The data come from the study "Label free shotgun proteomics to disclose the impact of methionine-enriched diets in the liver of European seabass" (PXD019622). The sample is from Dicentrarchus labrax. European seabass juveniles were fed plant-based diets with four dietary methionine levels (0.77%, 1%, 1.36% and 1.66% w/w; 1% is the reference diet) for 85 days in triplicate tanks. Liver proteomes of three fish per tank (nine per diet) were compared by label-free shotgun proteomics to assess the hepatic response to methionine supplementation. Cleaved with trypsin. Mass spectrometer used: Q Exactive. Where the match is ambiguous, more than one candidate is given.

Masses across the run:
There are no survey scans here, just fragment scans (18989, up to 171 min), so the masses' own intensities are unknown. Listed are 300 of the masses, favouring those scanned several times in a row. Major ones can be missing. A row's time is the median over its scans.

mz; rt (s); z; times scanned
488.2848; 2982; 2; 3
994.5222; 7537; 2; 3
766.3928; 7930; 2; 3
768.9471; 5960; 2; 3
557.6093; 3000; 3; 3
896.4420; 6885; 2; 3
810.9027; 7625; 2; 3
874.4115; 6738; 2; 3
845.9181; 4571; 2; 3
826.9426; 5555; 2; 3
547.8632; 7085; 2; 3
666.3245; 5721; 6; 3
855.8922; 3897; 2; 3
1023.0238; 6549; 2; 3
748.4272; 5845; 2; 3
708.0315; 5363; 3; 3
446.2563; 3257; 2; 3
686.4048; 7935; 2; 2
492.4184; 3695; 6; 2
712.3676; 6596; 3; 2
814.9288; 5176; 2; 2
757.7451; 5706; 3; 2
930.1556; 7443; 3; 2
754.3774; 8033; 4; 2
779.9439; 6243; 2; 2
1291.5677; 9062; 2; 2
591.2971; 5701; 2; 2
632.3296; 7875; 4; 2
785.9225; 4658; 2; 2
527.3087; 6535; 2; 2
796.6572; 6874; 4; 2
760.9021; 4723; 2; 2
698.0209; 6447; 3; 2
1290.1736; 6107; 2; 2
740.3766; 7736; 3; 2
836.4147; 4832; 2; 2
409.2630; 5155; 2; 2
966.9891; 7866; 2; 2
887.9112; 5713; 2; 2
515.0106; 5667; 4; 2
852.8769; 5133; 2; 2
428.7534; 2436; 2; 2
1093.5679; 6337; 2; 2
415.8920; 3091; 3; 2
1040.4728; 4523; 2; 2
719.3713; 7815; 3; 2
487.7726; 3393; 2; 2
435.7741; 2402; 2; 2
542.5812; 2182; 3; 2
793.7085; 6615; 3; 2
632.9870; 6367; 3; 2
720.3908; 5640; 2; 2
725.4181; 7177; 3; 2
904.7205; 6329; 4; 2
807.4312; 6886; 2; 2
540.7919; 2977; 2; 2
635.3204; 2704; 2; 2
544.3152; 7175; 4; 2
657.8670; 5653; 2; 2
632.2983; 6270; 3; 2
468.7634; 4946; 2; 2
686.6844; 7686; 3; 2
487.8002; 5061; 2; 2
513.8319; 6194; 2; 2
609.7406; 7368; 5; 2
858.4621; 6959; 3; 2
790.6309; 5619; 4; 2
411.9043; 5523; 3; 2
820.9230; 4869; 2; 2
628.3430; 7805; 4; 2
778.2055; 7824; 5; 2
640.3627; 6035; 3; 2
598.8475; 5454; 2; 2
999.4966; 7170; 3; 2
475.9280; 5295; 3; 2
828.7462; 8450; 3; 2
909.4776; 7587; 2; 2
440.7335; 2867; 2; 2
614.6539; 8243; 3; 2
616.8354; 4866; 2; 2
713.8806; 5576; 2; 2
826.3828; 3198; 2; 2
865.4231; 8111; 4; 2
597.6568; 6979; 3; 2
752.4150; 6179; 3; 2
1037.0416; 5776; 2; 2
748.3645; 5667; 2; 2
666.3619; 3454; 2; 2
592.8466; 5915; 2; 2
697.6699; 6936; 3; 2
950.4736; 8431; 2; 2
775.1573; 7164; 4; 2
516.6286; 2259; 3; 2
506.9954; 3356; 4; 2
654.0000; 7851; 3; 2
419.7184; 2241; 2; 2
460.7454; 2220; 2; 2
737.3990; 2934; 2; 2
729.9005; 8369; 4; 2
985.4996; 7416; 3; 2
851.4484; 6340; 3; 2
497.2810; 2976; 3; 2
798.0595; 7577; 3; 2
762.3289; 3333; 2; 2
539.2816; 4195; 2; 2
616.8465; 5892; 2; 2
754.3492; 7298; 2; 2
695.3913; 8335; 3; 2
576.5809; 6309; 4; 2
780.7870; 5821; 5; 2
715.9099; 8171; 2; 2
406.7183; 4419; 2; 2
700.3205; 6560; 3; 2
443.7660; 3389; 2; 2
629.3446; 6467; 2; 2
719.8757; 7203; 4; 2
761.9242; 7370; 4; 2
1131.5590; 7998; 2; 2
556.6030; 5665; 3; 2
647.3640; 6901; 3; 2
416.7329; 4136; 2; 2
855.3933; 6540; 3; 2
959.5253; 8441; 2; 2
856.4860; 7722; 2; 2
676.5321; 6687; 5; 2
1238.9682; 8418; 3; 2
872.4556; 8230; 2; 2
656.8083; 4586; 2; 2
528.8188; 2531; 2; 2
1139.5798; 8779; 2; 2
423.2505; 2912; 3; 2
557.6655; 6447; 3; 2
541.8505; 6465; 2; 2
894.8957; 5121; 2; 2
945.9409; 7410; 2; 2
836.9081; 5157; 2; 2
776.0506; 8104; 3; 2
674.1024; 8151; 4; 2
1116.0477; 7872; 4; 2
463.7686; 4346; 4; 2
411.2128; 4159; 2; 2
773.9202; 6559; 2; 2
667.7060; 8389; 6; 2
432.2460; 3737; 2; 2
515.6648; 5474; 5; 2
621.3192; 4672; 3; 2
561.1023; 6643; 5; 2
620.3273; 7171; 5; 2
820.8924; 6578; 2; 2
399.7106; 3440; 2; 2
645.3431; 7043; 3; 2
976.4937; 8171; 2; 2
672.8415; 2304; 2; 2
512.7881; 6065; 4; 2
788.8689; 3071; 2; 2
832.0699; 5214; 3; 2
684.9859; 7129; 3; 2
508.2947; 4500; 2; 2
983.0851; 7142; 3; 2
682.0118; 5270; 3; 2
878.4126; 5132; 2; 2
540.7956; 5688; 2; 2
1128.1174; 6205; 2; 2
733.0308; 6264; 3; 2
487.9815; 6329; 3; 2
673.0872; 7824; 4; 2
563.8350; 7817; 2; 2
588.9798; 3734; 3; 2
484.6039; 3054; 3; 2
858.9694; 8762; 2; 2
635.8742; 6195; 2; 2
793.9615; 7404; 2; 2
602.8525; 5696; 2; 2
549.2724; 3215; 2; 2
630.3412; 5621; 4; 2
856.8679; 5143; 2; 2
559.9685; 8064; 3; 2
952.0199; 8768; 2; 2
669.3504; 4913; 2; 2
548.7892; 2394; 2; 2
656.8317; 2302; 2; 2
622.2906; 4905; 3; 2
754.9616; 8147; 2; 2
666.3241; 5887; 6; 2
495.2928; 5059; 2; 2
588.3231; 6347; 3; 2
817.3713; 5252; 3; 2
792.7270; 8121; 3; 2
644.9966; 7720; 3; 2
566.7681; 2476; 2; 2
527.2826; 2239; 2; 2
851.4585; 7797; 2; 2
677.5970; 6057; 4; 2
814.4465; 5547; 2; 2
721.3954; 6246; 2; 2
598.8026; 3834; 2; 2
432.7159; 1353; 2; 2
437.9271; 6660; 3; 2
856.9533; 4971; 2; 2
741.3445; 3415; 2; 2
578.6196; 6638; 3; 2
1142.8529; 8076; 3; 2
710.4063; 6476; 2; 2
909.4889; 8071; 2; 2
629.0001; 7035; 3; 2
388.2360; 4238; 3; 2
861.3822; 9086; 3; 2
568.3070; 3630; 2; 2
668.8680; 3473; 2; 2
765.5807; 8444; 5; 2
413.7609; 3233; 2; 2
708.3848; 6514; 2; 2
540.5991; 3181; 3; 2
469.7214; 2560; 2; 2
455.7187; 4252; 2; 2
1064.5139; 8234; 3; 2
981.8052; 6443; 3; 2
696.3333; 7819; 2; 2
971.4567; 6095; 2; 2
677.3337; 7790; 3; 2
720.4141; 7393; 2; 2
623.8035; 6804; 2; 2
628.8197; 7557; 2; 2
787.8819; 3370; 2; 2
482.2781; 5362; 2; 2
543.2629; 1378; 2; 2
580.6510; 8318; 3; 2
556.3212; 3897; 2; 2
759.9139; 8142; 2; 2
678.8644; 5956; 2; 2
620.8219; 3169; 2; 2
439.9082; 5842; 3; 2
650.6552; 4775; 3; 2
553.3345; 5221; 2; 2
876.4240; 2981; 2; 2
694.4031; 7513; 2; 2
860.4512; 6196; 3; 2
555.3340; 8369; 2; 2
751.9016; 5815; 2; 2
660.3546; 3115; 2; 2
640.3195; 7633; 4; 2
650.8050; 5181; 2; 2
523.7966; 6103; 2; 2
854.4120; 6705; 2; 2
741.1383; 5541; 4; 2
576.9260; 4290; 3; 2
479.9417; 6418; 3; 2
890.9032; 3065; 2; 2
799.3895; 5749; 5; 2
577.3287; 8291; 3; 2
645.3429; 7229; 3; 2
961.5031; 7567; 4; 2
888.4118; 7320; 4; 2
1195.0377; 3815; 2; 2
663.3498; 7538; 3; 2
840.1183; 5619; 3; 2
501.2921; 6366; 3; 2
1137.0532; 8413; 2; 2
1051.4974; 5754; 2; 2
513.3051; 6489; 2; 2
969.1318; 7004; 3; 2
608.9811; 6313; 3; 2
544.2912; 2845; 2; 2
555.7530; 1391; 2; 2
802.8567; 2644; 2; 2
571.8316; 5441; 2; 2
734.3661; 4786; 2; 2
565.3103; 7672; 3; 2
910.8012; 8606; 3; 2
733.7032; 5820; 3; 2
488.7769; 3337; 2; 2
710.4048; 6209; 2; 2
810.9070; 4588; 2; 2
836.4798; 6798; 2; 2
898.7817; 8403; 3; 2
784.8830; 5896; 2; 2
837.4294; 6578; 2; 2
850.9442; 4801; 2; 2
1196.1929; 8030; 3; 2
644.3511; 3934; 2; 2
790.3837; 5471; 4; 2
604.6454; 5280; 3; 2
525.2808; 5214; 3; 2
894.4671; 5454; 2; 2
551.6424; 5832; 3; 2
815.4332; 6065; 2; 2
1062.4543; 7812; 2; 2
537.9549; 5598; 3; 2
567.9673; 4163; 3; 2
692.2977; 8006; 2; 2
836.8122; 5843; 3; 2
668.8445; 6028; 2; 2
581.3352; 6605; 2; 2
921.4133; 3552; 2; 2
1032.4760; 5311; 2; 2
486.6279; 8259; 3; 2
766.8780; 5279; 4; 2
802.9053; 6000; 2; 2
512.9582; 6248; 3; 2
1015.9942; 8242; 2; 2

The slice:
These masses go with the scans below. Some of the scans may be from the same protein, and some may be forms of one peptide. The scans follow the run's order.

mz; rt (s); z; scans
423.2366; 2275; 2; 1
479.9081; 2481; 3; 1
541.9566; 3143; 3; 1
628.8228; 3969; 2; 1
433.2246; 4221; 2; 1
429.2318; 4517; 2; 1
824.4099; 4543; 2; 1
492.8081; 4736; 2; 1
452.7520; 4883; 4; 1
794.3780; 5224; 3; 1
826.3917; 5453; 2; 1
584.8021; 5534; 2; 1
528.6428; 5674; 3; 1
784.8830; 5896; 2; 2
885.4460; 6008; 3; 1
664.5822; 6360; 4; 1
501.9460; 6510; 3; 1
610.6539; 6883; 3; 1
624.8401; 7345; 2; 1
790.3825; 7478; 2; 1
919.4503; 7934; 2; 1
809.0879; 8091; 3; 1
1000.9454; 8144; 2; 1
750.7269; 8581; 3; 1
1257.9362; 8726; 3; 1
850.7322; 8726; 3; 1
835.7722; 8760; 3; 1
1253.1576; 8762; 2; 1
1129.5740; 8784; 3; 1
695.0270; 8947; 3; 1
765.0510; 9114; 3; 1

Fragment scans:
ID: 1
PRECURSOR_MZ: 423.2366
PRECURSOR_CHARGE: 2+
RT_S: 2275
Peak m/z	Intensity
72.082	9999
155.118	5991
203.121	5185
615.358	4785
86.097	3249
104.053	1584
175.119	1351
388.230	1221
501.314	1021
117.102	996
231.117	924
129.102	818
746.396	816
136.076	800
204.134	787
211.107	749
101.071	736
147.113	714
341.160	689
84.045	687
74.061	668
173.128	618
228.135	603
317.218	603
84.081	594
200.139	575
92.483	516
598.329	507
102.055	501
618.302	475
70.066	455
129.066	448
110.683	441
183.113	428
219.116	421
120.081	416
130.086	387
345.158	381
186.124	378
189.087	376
Suggested sequence: VMNINVR (99%)
Assignments:
* 72.082 = imm(V)
* 203.121 = a2
* 615.358 = y5
* 86.097 = imm(L/I)
* 104.053 = imm(M)
* 175.119 = y1
* 388.230 = y3
* 501.314 = y4
* 231.117 = b2
* 746.396 = y6
* 228.135 = internal NI
* 200.139 = internal NI-CO
* 598.329 = y5-NH3
* 345.158 = b3

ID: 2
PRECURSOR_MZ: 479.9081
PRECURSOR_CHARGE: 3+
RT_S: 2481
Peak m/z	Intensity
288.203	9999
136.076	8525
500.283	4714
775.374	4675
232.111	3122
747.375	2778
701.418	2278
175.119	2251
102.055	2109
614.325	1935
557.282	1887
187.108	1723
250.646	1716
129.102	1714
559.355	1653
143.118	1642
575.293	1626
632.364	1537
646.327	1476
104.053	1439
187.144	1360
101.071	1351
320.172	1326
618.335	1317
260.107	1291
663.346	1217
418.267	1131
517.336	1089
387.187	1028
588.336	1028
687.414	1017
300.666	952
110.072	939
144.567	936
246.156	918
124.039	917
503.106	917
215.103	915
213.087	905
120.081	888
Suggested sequence: RYPASAEYPDLR (99%)
Assignments:
* 288.203 = y2
* 136.076 = imm(Y)
* 500.283 = y4
* 775.374 = b7
* 747.375 = a7
* 175.119 = y1
* 102.055 = imm(E)
* 557.282 = b5-H2O
* 250.646 = y4++
* 575.293 = b5
* 646.327 = b6
* 320.172 = b2
* 618.335 = a6
* 663.346 = y5
* 213.087 = internal PD

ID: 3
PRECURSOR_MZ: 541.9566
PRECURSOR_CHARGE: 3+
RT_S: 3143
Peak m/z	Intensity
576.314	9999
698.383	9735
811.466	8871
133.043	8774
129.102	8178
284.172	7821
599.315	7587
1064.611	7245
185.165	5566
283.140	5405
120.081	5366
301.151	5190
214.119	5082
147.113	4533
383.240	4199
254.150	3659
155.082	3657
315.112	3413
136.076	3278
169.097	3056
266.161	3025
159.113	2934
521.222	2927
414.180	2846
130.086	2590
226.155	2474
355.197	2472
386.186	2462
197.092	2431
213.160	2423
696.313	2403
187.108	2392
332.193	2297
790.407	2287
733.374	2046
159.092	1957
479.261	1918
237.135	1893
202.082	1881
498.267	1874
Suggested sequence: VNSVC(cam)PGVIVTDVHK (99%)
Assignments:
* 698.383 = y6
* 811.466 = y7
* 133.043 = imm(C(cam))
* 129.102 = y1-H2O
* 284.172 = y2
* 599.315 = y5
* 1064.611 = y10
* 185.165 = internal VI-CO
* 283.140 = b3-H2O
* 301.151 = b3
* 214.119 = b2
* 147.113 = y1
* 383.240 = y3
* 254.150 = internal PGV
* 155.082 = internal PG
* 315.112 = internal C(cam)PG
* 169.097 = internal SV-H2O
* 266.161 = y2-H2O
* 159.113 = internal SV-CO
* 414.180 = internal VC(cam)PG
* 130.086 = y1-NH3
* 197.092 = b2-NH3
* 213.160 = internal VI
* 696.313 = b7-H2O
* 187.108 = internal SV
* 237.135 = internal VH
* 202.082 = internal NS
* 498.267 = y4

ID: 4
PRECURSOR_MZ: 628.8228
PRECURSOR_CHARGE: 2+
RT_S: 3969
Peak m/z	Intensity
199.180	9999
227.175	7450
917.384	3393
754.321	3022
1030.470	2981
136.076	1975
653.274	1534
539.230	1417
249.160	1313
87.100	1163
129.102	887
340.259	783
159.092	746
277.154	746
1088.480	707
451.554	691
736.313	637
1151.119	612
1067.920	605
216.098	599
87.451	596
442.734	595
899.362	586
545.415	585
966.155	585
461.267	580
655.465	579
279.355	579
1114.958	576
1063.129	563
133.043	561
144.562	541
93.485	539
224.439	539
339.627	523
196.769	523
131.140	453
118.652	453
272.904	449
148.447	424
Suggested sequence: ILLYTNTC(cam)MK (99%)
Assignments:
* 199.180 = a2
* 227.175 = b2
* 917.384 = y7
* 754.321 = y6
* 1030.470 = y8
* 136.076 = imm(Y)
* 653.274 = y5
* 539.230 = y4
* 249.160 = internal LY-CO
* 129.102 = y1-H2O
* 340.259 = b3
* 277.154 = internal LY
* 736.313 = y6-H2O
* 216.098 = internal TN
* 133.043 = imm(C(cam))

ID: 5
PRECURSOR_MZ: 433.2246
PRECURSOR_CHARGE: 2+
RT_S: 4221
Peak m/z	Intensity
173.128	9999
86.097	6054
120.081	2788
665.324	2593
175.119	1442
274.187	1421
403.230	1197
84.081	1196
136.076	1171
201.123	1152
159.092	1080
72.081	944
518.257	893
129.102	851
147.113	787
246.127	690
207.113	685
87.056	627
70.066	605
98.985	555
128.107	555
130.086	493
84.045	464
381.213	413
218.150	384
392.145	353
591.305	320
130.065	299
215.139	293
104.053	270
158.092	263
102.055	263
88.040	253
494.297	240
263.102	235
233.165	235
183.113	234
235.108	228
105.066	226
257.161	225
Suggested sequence: SIFDEVR (85%) or SLFDEVR (10%)
Mass alone cannot separate the I and L versions.
Assignments (top candidate):
* 173.128 = a2
* 86.097 = imm(L/I)
* 120.081 = imm(F)
* 665.324 = y5
* 175.119 = y1
* 274.187 = y2
* 403.230 = y3
* 201.123 = b2
* 72.081 = imm(V)
* 518.257 = y4
* 84.045 = imm(E-H2O)
* 392.145 = internal FDE
* 158.092 = y1-NH3
* 102.055 = imm(E)
* 88.040 = imm(D)
* 263.102 = internal FD
* 183.113 = b2-H2O
* 235.108 = internal FD-CO
* 257.161 = y2-NH3

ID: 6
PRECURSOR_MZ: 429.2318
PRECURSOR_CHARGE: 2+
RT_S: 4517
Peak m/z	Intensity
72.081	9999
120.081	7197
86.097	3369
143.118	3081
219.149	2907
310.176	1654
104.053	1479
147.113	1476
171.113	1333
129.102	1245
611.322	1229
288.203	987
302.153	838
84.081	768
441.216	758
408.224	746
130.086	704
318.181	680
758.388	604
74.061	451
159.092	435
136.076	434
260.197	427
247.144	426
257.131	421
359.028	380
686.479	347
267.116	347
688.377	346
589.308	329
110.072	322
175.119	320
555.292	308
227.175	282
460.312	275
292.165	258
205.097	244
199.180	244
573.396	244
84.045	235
Suggested sequence: VFGLMYK (99%)
Assignments:
* 72.081 = imm(V)
* 120.081 = imm(F)
* 86.097 = imm(L/I)
* 143.118 = internal GL-CO
* 219.149 = a2
* 310.176 = y2
* 104.053 = imm(M)
* 147.113 = y1
* 171.113 = internal GL
* 129.102 = y1-H2O
* 611.322 = y5
* 302.153 = internal GLM
* 84.081 = imm(K-NH3)
* 441.216 = y3
* 130.086 = y1-NH3
* 318.181 = internal FGL
* 758.388 = y6
* 136.076 = imm(Y)
* 247.144 = b2
* 292.165 = y2-H2O
* 205.097 = internal FG

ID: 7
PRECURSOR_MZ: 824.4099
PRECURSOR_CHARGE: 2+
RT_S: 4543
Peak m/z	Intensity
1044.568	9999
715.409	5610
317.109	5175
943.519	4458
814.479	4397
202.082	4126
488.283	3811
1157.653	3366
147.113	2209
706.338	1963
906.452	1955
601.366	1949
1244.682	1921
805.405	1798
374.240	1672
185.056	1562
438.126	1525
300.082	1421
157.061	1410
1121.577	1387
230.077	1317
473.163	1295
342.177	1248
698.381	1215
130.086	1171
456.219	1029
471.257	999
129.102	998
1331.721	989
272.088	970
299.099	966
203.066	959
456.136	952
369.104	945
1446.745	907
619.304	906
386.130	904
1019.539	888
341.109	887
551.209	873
Suggested sequence: SNDSSLTEVNLNNIK (99%)
Assignments:
* 1044.568 = y9
* 715.409 = y6
* 317.109 = b3
* 943.519 = y8
* 814.479 = y7
* 202.082 = b2
* 488.283 = y4
* 1157.653 = y10
* 147.113 = y1
* 601.366 = y5
* 1244.682 = y11
* 374.240 = y3
* 185.056 = b2-NH3
* 300.082 = b3-NH3
* 230.077 = internal ND
* 473.163 = b5-H2O
* 342.177 = internal NLN
* 698.381 = y6-NH3
* 130.086 = y1-NH3
* 456.219 = internal NLNN
* 471.257 = y4-NH3
* 129.102 = y1-H2O
* 1331.721 = y12
* 299.099 = b3-H2O
* 203.066 = internal DS
* 1446.745 = y13
* 386.130 = b4-H2O

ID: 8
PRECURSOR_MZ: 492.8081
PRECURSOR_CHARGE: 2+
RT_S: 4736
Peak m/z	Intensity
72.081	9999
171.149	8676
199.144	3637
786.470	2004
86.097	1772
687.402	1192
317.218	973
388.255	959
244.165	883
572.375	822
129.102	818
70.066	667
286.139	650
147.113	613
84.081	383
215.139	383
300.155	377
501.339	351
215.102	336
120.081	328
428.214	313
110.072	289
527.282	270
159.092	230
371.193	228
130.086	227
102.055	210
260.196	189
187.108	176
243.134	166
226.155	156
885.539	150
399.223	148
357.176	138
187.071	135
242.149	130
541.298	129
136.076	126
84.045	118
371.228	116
Suggested sequence: VVVDALAGLK (99%)
Assignments:
* 72.081 = imm(V)
* 171.149 = a2
* 199.144 = b2
* 786.470 = y8
* 86.097 = imm(L/I)
* 687.402 = y7
* 317.218 = y3
* 388.255 = y4
* 572.375 = y6
* 129.102 = y1-H2O
* 286.139 = internal VDA
* 147.113 = y1
* 84.081 = imm(K-NH3)
* 300.155 = internal DAL
* 501.339 = y5
* 215.102 = internal VD
* 371.193 = internal DALA
* 130.086 = y1-NH3
* 260.196 = y2
* 187.108 = internal VD-CO
* 885.539 = y9
* 399.223 = internal VDAL
* 187.071 = internal DA
* 242.149 = internal LAG
* 371.228 = y4-NH3

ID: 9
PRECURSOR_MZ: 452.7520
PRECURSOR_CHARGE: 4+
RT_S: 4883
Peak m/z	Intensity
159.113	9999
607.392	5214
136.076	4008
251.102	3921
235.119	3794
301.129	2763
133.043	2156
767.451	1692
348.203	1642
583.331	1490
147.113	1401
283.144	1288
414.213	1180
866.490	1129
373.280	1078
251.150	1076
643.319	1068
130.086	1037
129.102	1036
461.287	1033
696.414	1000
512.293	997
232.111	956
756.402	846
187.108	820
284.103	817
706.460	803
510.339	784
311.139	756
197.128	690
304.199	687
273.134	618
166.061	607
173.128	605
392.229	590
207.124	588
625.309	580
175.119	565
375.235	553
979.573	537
Suggested sequence: SVYHLTQLC(cam)VPHLIK (99%)
Assignments:
* 159.113 = a2
* 607.392 = y5
* 136.076 = imm(Y)
* 235.119 = internal PH
* 301.129 = internal YH
* 133.043 = imm(C(cam))
* 348.203 = internal PHL
* 147.113 = y1
* 414.213 = internal YHL
* 866.490 = y7
* 373.280 = y3
* 251.150 = internal HL
* 130.086 = y1-NH3
* 129.102 = y1-H2O
* 461.287 = internal PHLI
* 187.108 = b2
* 706.460 = y6
* 510.339 = y4
* 197.128 = internal VP
* 304.199 = y5++
* 273.134 = internal YH-CO
* 207.124 = internal PH-CO
* 979.573 = y8

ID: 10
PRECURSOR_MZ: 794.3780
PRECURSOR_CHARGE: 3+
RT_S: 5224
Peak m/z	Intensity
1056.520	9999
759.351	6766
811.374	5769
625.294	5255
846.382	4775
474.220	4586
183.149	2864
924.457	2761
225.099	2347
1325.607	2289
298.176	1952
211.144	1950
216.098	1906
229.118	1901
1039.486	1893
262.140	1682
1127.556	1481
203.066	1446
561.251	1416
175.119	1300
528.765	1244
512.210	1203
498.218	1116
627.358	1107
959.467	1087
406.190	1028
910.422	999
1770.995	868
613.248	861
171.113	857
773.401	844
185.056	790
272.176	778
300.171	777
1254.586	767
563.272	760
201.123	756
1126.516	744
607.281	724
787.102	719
Suggested sequence: SHGTELWLDSQAPLSPTSPDDK (99%)
Assignments:
* 1056.520 = y10
* 759.351 = y7
* 811.374 = b7
* 625.294 = b6
* 846.382 = y8
* 474.220 = y4
* 183.149 = internal PL-CO
* 924.457 = b8
* 225.099 = b2
* 1325.607 = b12
* 298.176 = internal PLS
* 211.144 = internal PL
* 216.098 = internal SQ
* 229.118 = internal LD
* 1039.486 = b9
* 262.140 = y2
* 1127.556 = y11
* 203.066 = internal DS
* 561.251 = y5
* 528.765 = y10++
* 512.210 = b5
* 498.218 = internal PTSPD
* 959.467 = y9
* 406.190 = b7++
* 613.248 = internal PTSPDD
* 185.056 = internal DS-H2O
* 272.176 = internal LW-CO
* 300.171 = internal LW
* 1254.586 = b11
* 201.123 = internal LS
* 1126.516 = b10
* 607.281 = b6-H2O

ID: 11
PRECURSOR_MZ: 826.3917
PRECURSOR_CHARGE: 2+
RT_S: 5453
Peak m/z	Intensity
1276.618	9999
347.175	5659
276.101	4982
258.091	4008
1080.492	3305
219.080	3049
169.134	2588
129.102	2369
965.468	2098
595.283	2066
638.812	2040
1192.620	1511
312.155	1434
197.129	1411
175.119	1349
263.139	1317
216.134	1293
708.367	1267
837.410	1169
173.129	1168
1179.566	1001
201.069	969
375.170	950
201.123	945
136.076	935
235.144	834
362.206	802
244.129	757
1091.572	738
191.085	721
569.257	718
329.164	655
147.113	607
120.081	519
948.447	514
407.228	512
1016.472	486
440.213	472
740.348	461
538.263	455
Suggested sequence: no confident match

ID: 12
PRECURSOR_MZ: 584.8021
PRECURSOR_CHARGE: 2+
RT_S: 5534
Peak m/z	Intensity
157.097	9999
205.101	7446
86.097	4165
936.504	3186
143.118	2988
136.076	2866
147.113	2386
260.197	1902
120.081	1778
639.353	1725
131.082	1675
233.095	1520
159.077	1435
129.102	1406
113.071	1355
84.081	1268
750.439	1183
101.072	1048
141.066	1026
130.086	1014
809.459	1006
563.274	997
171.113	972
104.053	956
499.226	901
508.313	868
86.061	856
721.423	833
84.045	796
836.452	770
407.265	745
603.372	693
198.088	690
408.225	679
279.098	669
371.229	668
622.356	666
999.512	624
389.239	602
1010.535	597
Suggested sequence: GTGGSGIMTFLK (90%)
Assignments:
* 86.097 = imm(L/I)
* 147.113 = y1
* 260.197 = y2
* 120.081 = imm(F)
* 639.353 = y5
* 131.082 = a2
* 159.077 = b2
* 129.102 = y1-H2O
* 84.081 = imm(K-NH3)
* 141.066 = b2-H2O
* 130.086 = y1-NH3
* 809.459 = y7
* 104.053 = imm(M)
* 508.313 = y4
* 407.265 = y3
* 198.088 = b3-H2O
* 1010.535 = y10
Likely also present: AVYDVTLNFK (2+, m/z 585.31): b2 171.113, y3 408.225, y5 622.356, y6 721.423, y7 836.452, y8 999.512

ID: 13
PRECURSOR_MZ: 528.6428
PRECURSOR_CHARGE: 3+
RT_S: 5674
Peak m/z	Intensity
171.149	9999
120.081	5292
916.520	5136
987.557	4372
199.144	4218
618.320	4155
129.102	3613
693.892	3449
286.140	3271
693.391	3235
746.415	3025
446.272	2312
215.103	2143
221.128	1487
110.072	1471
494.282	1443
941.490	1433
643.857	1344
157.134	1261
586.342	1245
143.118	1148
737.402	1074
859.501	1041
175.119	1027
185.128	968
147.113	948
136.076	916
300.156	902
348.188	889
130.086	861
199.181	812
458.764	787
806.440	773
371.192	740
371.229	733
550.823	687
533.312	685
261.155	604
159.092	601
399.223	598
Compared with scan 8, this peptide measures about 599.30 Da heavier. The peaks in common include scan 8's b2. Shifted by that mass: that scan's y1 to 746.415 (y7 here), y2 to 859.501 (y8 here), y3 to 916.520 (y9 here), y4 to 987.557 (y10 here).
Suggested sequence: VVVDALAGLKGDLTGR (99%)
Assignments:
* 171.149 = a2
* 916.520 = y9
* 987.557 = y10
* 199.144 = b2
* 618.320 = y6
* 693.892 = y14++ iso1
* 286.140 = internal VDA
* 693.391 = y14++
* 746.415 = y7
* 446.272 = y4
* 215.103 = internal VD
* 494.282 = y10++
* 643.857 = y13++
* 157.134 = internal AL-CO
* 586.342 = y12++
* 859.501 = y8
* 175.119 = y1
* 185.128 = internal AL
* 300.156 = internal DAL
* 458.764 = y9++
* 371.192 = internal DALA
* 550.823 = y11++
* 399.223 = internal VDAL

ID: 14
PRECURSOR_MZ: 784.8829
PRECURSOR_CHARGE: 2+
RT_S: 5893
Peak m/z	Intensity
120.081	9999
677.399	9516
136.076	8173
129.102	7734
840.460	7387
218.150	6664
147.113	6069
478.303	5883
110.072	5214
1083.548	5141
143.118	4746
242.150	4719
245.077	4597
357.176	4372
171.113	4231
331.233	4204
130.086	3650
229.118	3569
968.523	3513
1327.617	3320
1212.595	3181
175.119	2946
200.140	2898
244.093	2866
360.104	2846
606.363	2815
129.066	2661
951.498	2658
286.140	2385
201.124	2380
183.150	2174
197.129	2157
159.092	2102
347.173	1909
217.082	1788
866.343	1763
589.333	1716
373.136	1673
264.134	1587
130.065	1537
Suggested sequence: AGLDEDQYAQFLAK (99%)
Assignments:
* 120.081 = imm(F)
* 677.399 = y6
* 136.076 = imm(Y)
* 129.102 = y1-H2O
* 840.460 = y7
* 218.150 = y2
* 147.113 = y1
* 478.303 = y4
* 1083.548 = y9
* 143.118 = internal GL-CO
* 242.150 = b3
* 245.077 = internal DE
* 357.176 = b4
* 171.113 = internal GL
* 331.233 = y3
* 130.086 = y1-NH3
* 229.118 = internal LD
* 968.523 = y8
* 1327.617 = y11
* 1212.595 = y10
* 200.140 = y2-H2O
* 244.093 = internal DQ
* 360.104 = internal DED
* 606.363 = y5
* 129.066 = b2
* 951.498 = y8-NH3
* 286.140 = internal GLD
* 201.124 = y2-NH3
* 347.173 = internal AQF
* 217.082 = internal DE-CO
* 589.333 = y5-NH3
* 373.136 = internal EDQ

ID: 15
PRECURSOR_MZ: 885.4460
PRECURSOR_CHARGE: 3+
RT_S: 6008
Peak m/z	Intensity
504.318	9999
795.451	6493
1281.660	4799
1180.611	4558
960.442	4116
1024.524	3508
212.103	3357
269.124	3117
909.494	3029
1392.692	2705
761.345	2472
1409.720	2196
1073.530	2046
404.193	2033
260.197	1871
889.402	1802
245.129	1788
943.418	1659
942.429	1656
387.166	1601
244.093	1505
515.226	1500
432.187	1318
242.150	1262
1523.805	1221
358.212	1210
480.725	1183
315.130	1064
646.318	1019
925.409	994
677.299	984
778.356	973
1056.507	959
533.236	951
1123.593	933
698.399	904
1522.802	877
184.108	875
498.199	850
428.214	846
Suggested sequence: ATPNGYTLDQAIQTGVDNPGHPFIK (90%)
Assignments:
* 504.318 = y4
* 795.451 = y7
* 1281.660 = y12
* 1180.611 = y11
* 1024.524 = y9
* 212.103 = internal PN
* 269.124 = internal PNG
* 909.494 = y8
* 1392.692 = y13-NH3
* 1409.720 = y13
* 260.197 = y2
* 245.129 = internal PF
* 244.093 = internal DQ
* 432.187 = internal PNGY
* 242.150 = a3
* 1523.805 = y14 iso1
* 358.212 = internal PFI
* 315.130 = internal DQA
* 646.318 = internal PNGYTL
* 533.236 = internal PNGYT
* 1123.593 = y10
* 698.399 = y6
* 1522.802 = y14
* 184.108 = internal PN-CO
* 428.214 = internal LDQA

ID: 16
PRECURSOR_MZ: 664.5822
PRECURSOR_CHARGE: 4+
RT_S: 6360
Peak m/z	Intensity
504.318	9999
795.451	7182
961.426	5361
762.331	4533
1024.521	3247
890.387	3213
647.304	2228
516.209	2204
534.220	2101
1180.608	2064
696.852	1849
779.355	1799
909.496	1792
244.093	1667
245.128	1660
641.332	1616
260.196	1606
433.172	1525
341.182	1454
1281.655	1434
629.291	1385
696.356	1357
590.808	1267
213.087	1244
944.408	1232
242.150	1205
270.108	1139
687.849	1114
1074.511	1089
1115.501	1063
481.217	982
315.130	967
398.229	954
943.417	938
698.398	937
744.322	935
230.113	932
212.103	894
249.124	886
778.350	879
Against scan 15, the neutral mass is about 0.98 Da heavier. The peaks in common include that scan's y2, y4, y6, y7, y8, y9, y11 and y12.
Suggested sequence: ATPN(deam)GYTLDQAIQTGVDNPGHPFIK (70%)
Assignments:
* 504.318 = y4
* 795.451 = y7
* 1024.521 = y9
* 647.304 = internal PN(deam)GYTL
* 534.220 = internal PN(deam)GYT
* 1180.608 = y11
* 696.852 = y13-NH3++
* 909.496 = y8
* 244.093 = internal DQ
* 245.128 = internal PF
* 641.332 = y12++
* 260.196 = y2
* 433.172 = internal PN(deam)GY
* 1281.655 = y12
* 696.356 = y13-H2O++
* 590.808 = y11++
* 213.087 = internal PN(deam)
* 242.150 = a3
* 270.108 = internal PN(deam)G
* 1115.501 = b11-H2O
* 315.130 = internal DQA
* 398.229 = y7++
* 698.398 = y6
* 230.113 = internal QT
* 212.103 = internal NP

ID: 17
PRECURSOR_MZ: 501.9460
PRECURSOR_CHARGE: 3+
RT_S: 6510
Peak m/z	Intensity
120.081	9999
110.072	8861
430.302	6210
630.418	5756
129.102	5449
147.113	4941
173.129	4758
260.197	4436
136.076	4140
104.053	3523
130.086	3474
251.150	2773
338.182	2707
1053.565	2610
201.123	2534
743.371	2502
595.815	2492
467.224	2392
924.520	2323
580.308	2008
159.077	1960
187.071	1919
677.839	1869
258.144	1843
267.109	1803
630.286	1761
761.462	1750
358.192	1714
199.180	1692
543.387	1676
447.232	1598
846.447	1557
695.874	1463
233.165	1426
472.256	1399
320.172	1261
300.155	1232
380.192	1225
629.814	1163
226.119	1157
Suggested sequence: LSLHEYMSLGLLK (99%)
Assignments:
* 110.072 = imm(H)
* 430.302 = y4
* 630.418 = y6
* 129.102 = y1-H2O
* 147.113 = y1
* 173.129 = a2
* 260.197 = y2
* 136.076 = imm(Y)
* 104.053 = imm(M)
* 130.086 = y1-NH3
* 251.150 = internal LH
* 338.182 = internal SLH
* 1053.565 = y9
* 201.123 = b2
* 743.371 = b6
* 595.815 = y10++
* 467.224 = internal SLHE
* 924.520 = y8
* 580.308 = b5
* 258.144 = internal SLG
* 267.109 = internal HE
* 761.462 = y7
* 543.387 = y5
* 695.874 = y12++
* 320.172 = internal SLH-H2O
* 380.192 = internal LHE

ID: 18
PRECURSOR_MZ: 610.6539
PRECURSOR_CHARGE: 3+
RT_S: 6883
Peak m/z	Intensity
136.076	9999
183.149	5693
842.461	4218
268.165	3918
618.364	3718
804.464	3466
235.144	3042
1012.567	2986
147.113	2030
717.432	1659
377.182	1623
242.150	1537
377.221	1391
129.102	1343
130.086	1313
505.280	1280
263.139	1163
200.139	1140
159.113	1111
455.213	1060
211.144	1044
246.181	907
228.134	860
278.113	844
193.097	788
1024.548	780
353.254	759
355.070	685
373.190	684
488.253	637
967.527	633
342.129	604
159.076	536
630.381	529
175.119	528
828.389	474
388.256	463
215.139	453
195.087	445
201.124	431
Suggested sequence: VYNLGTGTGYSVLQMVK (99%)
Assignments:
* 136.076 = imm(Y)
* 618.364 = y5
* 804.464 = y7
* 235.144 = a2
* 147.113 = y1
* 717.432 = y6
* 377.182 = b3
* 242.150 = internal LQ
* 377.221 = y3
* 129.102 = y1-H2O
* 130.086 = y1-NH3
* 505.280 = y4
* 263.139 = b2
* 200.139 = internal NL-CO
* 246.181 = y2
* 228.134 = internal NL
* 278.113 = internal YN
* 1024.548 = y9
* 373.190 = internal LQM
* 488.253 = y4-NH3
* 967.527 = y8
* 159.076 = internal GT

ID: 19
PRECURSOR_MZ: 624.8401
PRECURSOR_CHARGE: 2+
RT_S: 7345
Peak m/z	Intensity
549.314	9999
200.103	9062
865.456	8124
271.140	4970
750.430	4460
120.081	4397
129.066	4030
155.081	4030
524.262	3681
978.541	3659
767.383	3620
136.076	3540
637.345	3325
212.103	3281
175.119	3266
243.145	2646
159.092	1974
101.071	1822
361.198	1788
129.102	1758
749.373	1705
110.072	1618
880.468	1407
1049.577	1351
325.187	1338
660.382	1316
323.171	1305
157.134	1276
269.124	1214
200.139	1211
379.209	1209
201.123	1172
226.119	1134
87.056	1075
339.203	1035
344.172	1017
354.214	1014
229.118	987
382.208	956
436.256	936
Suggested sequence: GAAAIDLLYWR (99%)
Assignments:
* 200.103 = b3
* 865.456 = y6
* 271.140 = b4
* 750.430 = y5
* 129.066 = b2
* 524.262 = y3
* 978.541 = y7
* 136.076 = imm(Y)
* 637.345 = y4
* 175.119 = y1
* 243.145 = a4
* 159.092 = imm(W)
* 101.071 = a2
* 361.198 = y2
* 1049.577 = y8
* 201.123 = internal ID-CO
* 344.172 = y2-NH3
* 229.118 = internal ID

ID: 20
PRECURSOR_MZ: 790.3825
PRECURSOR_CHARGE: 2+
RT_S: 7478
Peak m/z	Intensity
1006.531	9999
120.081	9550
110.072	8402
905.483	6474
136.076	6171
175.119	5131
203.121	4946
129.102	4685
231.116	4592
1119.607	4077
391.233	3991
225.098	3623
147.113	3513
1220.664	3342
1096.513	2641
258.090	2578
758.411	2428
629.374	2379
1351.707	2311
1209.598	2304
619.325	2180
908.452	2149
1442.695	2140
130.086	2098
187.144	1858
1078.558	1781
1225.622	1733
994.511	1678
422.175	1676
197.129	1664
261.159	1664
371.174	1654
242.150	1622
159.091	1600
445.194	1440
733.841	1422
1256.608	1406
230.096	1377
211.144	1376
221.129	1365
Suggested sequence: IPC(cam)LSNEFPMPFK (90%)
Assignments:
* 120.081 = imm(F)
* 129.102 = y1-H2O
* 391.233 = y3
* 147.113 = y1
* 1096.513 = y9
* 1209.598 = y10
* 619.325 = y5
* 130.086 = y1-NH3
* 371.174 = b3
* 733.841 = y12++
* 211.144 = b2

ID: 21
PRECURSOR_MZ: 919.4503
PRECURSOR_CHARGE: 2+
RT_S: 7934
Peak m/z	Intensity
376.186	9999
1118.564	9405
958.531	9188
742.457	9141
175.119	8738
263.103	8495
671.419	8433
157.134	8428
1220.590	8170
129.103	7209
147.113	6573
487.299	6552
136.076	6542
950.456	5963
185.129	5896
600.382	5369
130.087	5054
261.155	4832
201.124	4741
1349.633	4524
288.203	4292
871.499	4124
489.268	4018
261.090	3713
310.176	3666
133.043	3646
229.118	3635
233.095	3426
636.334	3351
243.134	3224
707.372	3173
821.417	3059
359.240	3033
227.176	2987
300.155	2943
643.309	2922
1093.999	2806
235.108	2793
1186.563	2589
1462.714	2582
Suggested sequence: FDILEGNVENAFDINK (99%)
Assignments:
* 376.186 = b3
* 263.103 = b2
* 1220.590 = y11
* 129.103 = y1-H2O
* 147.113 = y1
* 950.456 = y8
* 130.087 = y1-NH3
* 261.155 = y2
* 1349.633 = b12
* 489.268 = b4
* 636.334 = y5
* 707.372 = y6
* 821.417 = y7
* 300.155 = internal LEG
* 235.108 = a2
* 1462.714 = y13

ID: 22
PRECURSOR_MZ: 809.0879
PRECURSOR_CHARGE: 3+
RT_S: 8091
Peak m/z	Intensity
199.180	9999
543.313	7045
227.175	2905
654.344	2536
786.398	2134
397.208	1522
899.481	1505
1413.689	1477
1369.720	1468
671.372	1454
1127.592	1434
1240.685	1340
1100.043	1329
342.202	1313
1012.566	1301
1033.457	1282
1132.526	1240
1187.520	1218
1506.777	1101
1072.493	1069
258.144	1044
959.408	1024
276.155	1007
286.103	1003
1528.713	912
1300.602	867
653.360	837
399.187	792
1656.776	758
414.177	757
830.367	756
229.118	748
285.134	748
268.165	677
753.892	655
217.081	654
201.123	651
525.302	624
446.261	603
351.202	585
Suggested sequence: LLDTSIEFHELDLLDQPGLEK (99%)
Assignments:
* 199.180 = a2
* 543.313 = y5
* 227.175 = b2
* 654.344 = y6-NH3
* 786.398 = y7
* 397.208 = internal PGLE
* 899.481 = y8
* 1413.689 = b12
* 1369.720 = y12
* 671.372 = y6
* 1127.592 = y10
* 1240.685 = y11
* 1100.043 = y19++
* 342.202 = b3
* 1012.566 = y9
* 1506.777 = y13
* 258.144 = y2-H2O
* 276.155 = y2
* 653.360 = y6-H2O
* 414.177 = internal EFH
* 229.118 = internal LD
* 285.134 = internal FH
* 268.165 = internal PGL
* 753.892 = y13++
* 217.081 = internal DT
* 201.123 = internal SI
* 525.302 = y5-H2O
* 446.261 = y4

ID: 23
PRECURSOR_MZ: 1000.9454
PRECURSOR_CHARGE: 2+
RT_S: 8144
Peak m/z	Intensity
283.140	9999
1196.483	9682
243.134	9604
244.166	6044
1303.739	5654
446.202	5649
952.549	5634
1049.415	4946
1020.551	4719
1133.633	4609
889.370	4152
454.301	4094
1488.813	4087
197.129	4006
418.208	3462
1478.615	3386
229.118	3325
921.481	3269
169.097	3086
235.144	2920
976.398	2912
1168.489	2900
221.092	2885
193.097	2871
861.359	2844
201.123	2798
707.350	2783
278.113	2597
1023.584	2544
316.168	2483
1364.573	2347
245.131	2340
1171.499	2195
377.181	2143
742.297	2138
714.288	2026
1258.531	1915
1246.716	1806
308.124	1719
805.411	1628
Suggested sequence: GYSPDGHFGMFPANYVEL (90%)
Assignments:
* 283.140 = internal PAN
* 1196.483 = b11
* 243.134 = y2-H2O
* 446.202 = internal PANY
* 1049.415 = b10
* 1478.615 = b14
* 1168.489 = a11
* 221.092 = b2
* 193.097 = a2
* 861.359 = b8
* 316.168 = internal FPA
* 1364.573 = b13
* 377.181 = internal NYV
* 714.288 = b7
* 308.124 = b3
* 805.411 = y7

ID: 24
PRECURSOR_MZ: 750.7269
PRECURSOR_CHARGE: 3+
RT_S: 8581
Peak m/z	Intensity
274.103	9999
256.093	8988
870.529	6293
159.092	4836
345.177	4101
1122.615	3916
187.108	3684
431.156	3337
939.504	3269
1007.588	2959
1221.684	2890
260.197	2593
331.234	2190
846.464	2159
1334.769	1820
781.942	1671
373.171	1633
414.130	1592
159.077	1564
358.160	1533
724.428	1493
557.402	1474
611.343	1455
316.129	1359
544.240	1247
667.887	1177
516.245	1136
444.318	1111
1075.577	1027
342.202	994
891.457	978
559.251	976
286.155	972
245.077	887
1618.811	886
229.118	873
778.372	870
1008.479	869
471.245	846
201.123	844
Suggested sequence: ASDVWEDILVDHPTDILALK (99%)
Assignments:
* 274.103 = b3
* 256.093 = b3-H2O
* 870.529 = y8
* 159.092 = imm(W)
* 345.177 = a4
* 1122.615 = y10
* 431.156 = internal WED
* 939.504 = y16++
* 1007.588 = y9
* 1221.684 = y11
* 260.197 = y2
* 331.234 = y3
* 846.464 = y15++
* 1334.769 = y12
* 781.942 = y14++
* 373.171 = b4
* 159.077 = b2
* 358.160 = internal EDI
* 724.428 = y13++
* 557.402 = y5
* 611.343 = y11++
* 316.129 = internal WE
* 544.240 = internal WEDI
* 667.887 = y12++
* 444.318 = y4
* 342.202 = internal DIL
* 559.251 = b5
* 286.155 = internal VW
* 245.077 = internal ED
* 229.118 = internal DI
* 471.245 = internal EDIL
* 201.123 = internal DI-CO

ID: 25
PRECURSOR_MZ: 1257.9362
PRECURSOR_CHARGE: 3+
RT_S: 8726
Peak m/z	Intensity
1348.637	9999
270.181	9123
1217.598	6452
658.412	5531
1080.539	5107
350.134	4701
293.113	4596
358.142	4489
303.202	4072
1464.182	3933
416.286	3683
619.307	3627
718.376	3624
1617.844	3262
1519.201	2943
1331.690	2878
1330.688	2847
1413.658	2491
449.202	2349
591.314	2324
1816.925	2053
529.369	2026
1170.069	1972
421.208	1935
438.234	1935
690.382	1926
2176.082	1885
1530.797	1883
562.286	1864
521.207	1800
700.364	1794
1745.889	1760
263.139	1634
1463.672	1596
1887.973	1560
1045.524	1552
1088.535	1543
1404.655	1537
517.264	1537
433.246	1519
Suggested sequence: GLVYEGVQTEPMEYSGGSAAQSSLLHC(cam)FDELLGVK (99%)
Assignments:
* 1348.637 = y25++
* 270.181 = b3
* 1217.598 = y10
* 658.412 = y6
* 1080.539 = y9
* 350.134 = internal YEG
* 293.113 = internal YE
* 358.142 = internal EPM
* 303.202 = y3
* 1464.182 = y27++ iso1
* 416.286 = y4
* 619.307 = b6
* 718.376 = b7
* 1519.201 = y28-NH3++
* 1331.690 = y11 iso1
* 1330.688 = y11
* 449.202 = internal VYEG
* 591.314 = a6
* 1816.925 = y16
* 529.369 = y5
* 1170.069 = y22++
* 690.382 = a7
* 2176.082 = y21
* 1530.797 = y13
* 562.286 = b5
* 521.207 = internal PMEY
* 700.364 = b7-H2O
* 1745.889 = y15
* 263.139 = internal VY
* 1463.672 = y27++
* 1887.973 = y17
* 1088.535 = y21++
* 1404.655 = y26-NH3++
* 433.246 = b4

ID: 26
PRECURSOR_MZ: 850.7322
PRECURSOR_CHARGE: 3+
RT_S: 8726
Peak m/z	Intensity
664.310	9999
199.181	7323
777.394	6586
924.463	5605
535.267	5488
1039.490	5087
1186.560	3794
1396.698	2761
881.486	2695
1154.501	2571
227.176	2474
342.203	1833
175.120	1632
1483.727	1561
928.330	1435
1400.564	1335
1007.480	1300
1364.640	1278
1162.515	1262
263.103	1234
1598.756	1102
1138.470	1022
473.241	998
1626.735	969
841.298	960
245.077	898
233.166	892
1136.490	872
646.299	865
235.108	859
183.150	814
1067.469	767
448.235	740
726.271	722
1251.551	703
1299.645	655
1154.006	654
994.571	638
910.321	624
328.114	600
Suggested sequence: LLDETEGGHDSPLFDFIESC(cam)LR (99%)
Assignments:
* 664.310 = y5
* 199.181 = a2
* 777.394 = y6
* 924.463 = y7
* 535.267 = y4
* 1039.490 = y8
* 1186.560 = y9
* 1396.698 = y11
* 1154.501 = b11
* 227.176 = b2
* 342.203 = b3
* 175.120 = y1
* 1483.727 = y12
* 1364.640 = b13
* 1162.515 = y20++
* 263.103 = internal FD
* 1598.756 = y13
* 473.241 = internal PLFD
* 1626.735 = b15
* 245.077 = internal DE
* 1136.490 = b11-H2O
* 646.299 = y5-H2O
* 235.108 = internal FD-CO
* 1067.469 = b10
* 448.235 = y3
* 1251.551 = b12
* 1299.645 = y10
* 1154.006 = y20-NH3++

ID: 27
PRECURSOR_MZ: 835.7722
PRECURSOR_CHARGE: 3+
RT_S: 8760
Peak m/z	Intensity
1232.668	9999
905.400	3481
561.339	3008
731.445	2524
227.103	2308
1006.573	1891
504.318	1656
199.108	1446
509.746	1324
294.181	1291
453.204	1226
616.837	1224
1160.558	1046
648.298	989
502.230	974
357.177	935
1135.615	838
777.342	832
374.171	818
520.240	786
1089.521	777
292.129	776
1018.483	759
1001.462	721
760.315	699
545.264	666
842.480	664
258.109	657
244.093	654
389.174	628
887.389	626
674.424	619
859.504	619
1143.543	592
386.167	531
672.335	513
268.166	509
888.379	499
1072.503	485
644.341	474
Suggested sequence: QDIYQEQLAAIPEFQGLGPLFK (99%)
Assignments:
* 1232.668 = y11
* 905.400 = b7
* 561.339 = y5
* 731.445 = y7
* 227.103 = internal PE
* 1006.573 = y9
* 504.318 = y4
* 199.108 = internal PE-CO
* 294.181 = y2
* 616.837 = y11++
* 1160.558 = b10
* 648.298 = b5
* 502.230 = b4-H2O
* 357.177 = b3
* 1135.615 = y10
* 777.342 = b6
* 374.171 = internal PEF
* 520.240 = b4
* 1089.521 = b9
* 292.129 = internal YQ
* 1018.483 = b8
* 1001.462 = b8-NH3
* 760.315 = b6-NH3
* 842.480 = y8-NH3
* 258.109 = internal QE
* 244.093 = b2
* 887.389 = b7-H2O
* 674.424 = y6
* 859.504 = y8
* 386.167 = internal QEQ
* 672.335 = internal PEFQGL
* 268.166 = internal LGP
* 888.379 = b7-NH3
* 1072.503 = b9-NH3

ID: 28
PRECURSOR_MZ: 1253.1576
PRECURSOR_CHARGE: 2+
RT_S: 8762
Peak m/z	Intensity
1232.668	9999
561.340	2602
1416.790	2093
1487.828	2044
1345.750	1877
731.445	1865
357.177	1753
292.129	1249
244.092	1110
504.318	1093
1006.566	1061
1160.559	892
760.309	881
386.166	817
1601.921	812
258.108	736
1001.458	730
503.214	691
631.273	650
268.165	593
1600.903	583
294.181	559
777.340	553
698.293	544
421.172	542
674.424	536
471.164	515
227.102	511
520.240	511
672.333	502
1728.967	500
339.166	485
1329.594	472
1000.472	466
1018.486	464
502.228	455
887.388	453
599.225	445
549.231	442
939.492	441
The same neutral mass as scan 27, in a different charge state and at about the same time. The peaks in common include scan 27's b10, y2, y4, y5, y6, y7, y9 and y11.
Suggested sequence: QDIYQEQLAAIPEFQGLGPLFK (99%)
Assignments:
* 1232.668 = y11
* 561.340 = y5
* 1416.790 = y13
* 1487.828 = y14
* 1345.750 = y12
* 731.445 = y7
* 357.177 = b3
* 292.129 = internal YQ
* 244.092 = b2
* 504.318 = y4
* 1006.566 = y9
* 1160.559 = b10
* 760.309 = b6-NH3
* 386.166 = internal QEQ
* 258.108 = internal QE
* 1001.458 = b8-NH3
* 503.214 = b4-NH3
* 631.273 = b5-NH3
* 268.165 = internal LGP
* 1600.903 = y15
* 294.181 = y2
* 777.340 = b6
* 421.172 = internal YQE
* 674.424 = y6
* 227.102 = internal PE
* 520.240 = b4
* 672.333 = internal PEFQGL
* 1728.967 = y16
* 339.166 = b3-H2O
* 1000.472 = b8-H2O
* 1018.486 = b8
* 502.228 = b4-H2O
* 887.388 = b7-H2O
* 549.231 = internal YQEQ

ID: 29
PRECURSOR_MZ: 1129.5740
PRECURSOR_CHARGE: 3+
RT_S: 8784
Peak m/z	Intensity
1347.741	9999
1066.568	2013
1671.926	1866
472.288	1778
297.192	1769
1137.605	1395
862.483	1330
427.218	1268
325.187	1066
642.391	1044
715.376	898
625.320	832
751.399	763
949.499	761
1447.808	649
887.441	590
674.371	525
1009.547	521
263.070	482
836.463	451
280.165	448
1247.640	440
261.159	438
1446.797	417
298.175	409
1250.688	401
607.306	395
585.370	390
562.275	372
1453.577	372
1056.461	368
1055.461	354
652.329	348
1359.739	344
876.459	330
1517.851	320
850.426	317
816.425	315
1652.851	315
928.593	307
Suggested sequence: LFNYMYSTAPTPSLEPGAVPLAGFGYGLPISR (90%)
Assignments:
* 1347.741 = y13
* 1066.568 = y10
* 1671.926 = y17
* 472.288 = y4
* 1137.605 = y11
* 862.483 = y8
* 427.218 = internal PSLE
* 325.187 = internal PGAV
* 642.391 = y6
* 625.320 = internal PTPSLE
* 1447.808 = y14 iso1
* 674.371 = y13++
* 1009.547 = y9
* 836.463 = y17++
* 280.165 = internal PSL-H2O
* 261.159 = b2
* 1446.797 = y14
* 298.175 = internal PSL
* 1250.688 = y12
* 585.370 = y5
* 1517.851 = y15

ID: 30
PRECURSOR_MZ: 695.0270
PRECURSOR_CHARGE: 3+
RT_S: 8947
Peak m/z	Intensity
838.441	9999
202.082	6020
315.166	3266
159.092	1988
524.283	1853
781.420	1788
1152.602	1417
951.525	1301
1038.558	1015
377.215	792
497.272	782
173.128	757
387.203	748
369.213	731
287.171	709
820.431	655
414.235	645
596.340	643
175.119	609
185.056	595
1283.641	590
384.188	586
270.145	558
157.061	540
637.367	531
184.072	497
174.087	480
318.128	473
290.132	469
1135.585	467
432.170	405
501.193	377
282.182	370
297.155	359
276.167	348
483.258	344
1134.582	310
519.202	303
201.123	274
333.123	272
Suggested sequence: SNLVSIWMNSIGSGLFTTR (99%)
Assignments:
* 838.441 = y8
* 202.082 = b2
* 315.166 = b3
* 159.092 = imm(W)
* 524.283 = y4
* 781.420 = y7
* 1152.602 = y11
* 951.525 = y9
* 1038.558 = y10
* 377.215 = y3
* 173.128 = internal SI-CO
* 387.203 = internal SIW
* 287.171 = a3
* 820.431 = y8-H2O
* 414.235 = b4
* 596.340 = b6-H2O
* 175.119 = y1
* 185.056 = b2-NH3
* 1283.641 = y12
* 637.367 = y5
* 184.072 = b2-H2O
* 174.087 = a2
* 318.128 = internal WM
* 290.132 = internal WM-CO
* 432.170 = internal WMN
* 297.155 = b3-H2O
* 276.167 = y2
* 483.258 = b5-H2O
* 1134.582 = y11-H2O
* 519.202 = internal WMNS
* 201.123 = internal SI
* 333.123 = internal MNS

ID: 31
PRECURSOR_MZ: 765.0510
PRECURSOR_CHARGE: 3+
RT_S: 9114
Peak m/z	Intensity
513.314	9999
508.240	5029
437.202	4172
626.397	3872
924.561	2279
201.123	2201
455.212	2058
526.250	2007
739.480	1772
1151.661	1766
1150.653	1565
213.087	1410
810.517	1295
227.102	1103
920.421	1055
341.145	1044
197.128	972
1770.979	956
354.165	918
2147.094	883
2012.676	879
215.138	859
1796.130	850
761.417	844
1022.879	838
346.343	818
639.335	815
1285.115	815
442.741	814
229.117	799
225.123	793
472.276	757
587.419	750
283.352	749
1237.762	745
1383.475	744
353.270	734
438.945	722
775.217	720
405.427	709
Suggested sequence: (pyro)-QLETALEEMDPENALLPAGLR (99%)
Assignments:
* 513.314 = y5
* 508.240 = b5-H2O
* 437.202 = b4-H2O
* 626.397 = y6
* 924.561 = y9
* 455.212 = b4
* 526.250 = b5
* 739.480 = y7
* 1151.661 = y11 iso1
* 1150.653 = y11
* 213.087 = internal DP
* 810.517 = y8
* 227.102 = internal PE
* 341.145 = internal PEN
* 197.128 = a2
* 354.165 = b3
* 639.335 = b6
* 225.123 = b2

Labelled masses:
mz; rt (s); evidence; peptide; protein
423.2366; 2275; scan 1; VMNINVR; Ketoreductase domain-containing protein (A0A8C4EWN6)
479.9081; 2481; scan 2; RYPASAEYPDLR; ckmt1
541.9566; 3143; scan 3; VNSVC(cam)PGVIVTDVHK; Ketoreductase domain-containing protein (A0A8C4EWN6)
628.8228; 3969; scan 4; ILLYTNTC(cam)MK; rtn1a
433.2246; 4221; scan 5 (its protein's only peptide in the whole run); SIFDEVR; gyg1a (rests on one peptide)
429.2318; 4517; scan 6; VFGLMYK; Lysosome membrane protein 2 (A0A8C4F2D3)
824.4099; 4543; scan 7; SNDSSLTEVNLNNIK; tmod2
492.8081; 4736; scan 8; VVVDALAGLK; ckmt1
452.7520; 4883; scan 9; SVYHLTQLC(cam)VPHLIK; Ketoreductase domain-containing protein (A0A8C4EWN6)
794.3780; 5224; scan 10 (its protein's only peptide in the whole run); SHGTELWLDSQAPLSPTSPDDK; arfgap3 (rests on one peptide)
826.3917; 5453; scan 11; unknown; -
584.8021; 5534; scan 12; GTGGSGIMTFLK; ido1
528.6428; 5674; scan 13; VVVDALAGLKGDLTGR; ckmt1
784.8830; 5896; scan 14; AGLDEDQYAQFLAK; Ketoreductase domain-containing protein (A0A8C4EWN6)
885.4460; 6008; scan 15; ATPNGYTLDQAIQTGVDNPGHPFIK; ckmt1
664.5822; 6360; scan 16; ATPN(deam)GYTLDQAIQTGVDNPGHPFIK (uncertain); ckmt1, if the peptide is right
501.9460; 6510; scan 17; LSLHEYMSLGLLK; SUCLA2
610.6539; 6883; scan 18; VYNLGTGTGYSVLQMVK; zbtb8a
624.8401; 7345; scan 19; GAAAIDLLYWR; rtn1a
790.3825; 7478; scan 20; IPC(cam)LSNEFPMPFK; -
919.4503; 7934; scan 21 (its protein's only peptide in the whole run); FDILEGNVENAFDINK; fbln1 (rests on one peptide)
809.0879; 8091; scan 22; LLDTSIEFHELDLLDQPGLEK; zbtb8a
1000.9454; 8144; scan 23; GYSPDGHFGMFPANYVEL; dbnlb
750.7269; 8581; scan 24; ASDVWEDILVDHPTDILALK; ttc38
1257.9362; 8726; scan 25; GLVYEGVQTEPMEYSGGSAAQSSLLHC(cam)FDELLGVK; ido1
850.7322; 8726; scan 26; LLDETEGGHDSPLFDFIESC(cam)LR; copg2
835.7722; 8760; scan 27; QDIYQEQLAAIPEFQGLGPLFK; copg2
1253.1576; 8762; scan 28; QDIYQEQLAAIPEFQGLGPLFK; copg2
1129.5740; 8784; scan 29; LFNYMYSTAPTPSLEPGAVPLAGFGYGLPISR; Protein-serine/threonine kinase (A0A8P4GAR5)
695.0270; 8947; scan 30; SNLVSIWMNSIGSGLFTTR; Lysosome membrane protein 2 (A0A8C4F2D3)
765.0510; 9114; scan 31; (pyro)-QLETALEEMDPENALLPAGLR; tmod2

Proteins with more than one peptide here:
- Scans 1, 3, 9 and 14: 4 peptides of Ketoreductase domain-containing protein (zgc:101858, A0A8C4EWN6). These scans cover residues 119-140, 188-202 and 204-217 of its 265 residues.
- Scans 2, 8, 13 and 15: 4 peptides of Creatine kinase U-type, mitochondrial (ckmt1, A0A8C4DUQ3). These scans cover residues 79-90, 112-136 and 223-238 of its 449 residues. Scan 16 may belong here too.
- Scans 4 and 19: 2 peptides of Reticulon (rtn1a, A0A8P4KEY2). These scans cover residues 2-12 and 95-104 of its 192 residues.
- Scans 6 and 30: 2 peptides of Lysosome membrane protein 2 (LOC127370461, A0A8C4F2D3). These scans cover residues 156-174 and 201-207 of its 520 residues.
- Scans 7 and 31: 2 peptides of Tropomodulin 2 (tmod2, A0A8C4IL84). These scans cover residues 62-82 and 221-235 of its 377 residues.
- Scans 12 and 25: 2 peptides of Indoleamine 2,3-dioxygenase 1 (ido1, A0A8C4HA77). These scans cover residues 248-282 and 386-397 of its 414 residues.
- Scans 18 and 22: 2 peptides of UDP-glucose 4-epimerase (zbtb8a, A0A8C4DCH4). These scans cover residues 63-83 and 274-290 of its 358 residues.
- Scans 26, 27 and 28: 2 peptides of Coatomer subunit gamma (copg2, A0A8C4I4I6). These scans cover residues 289-310 and 660-681 of its 923 residues.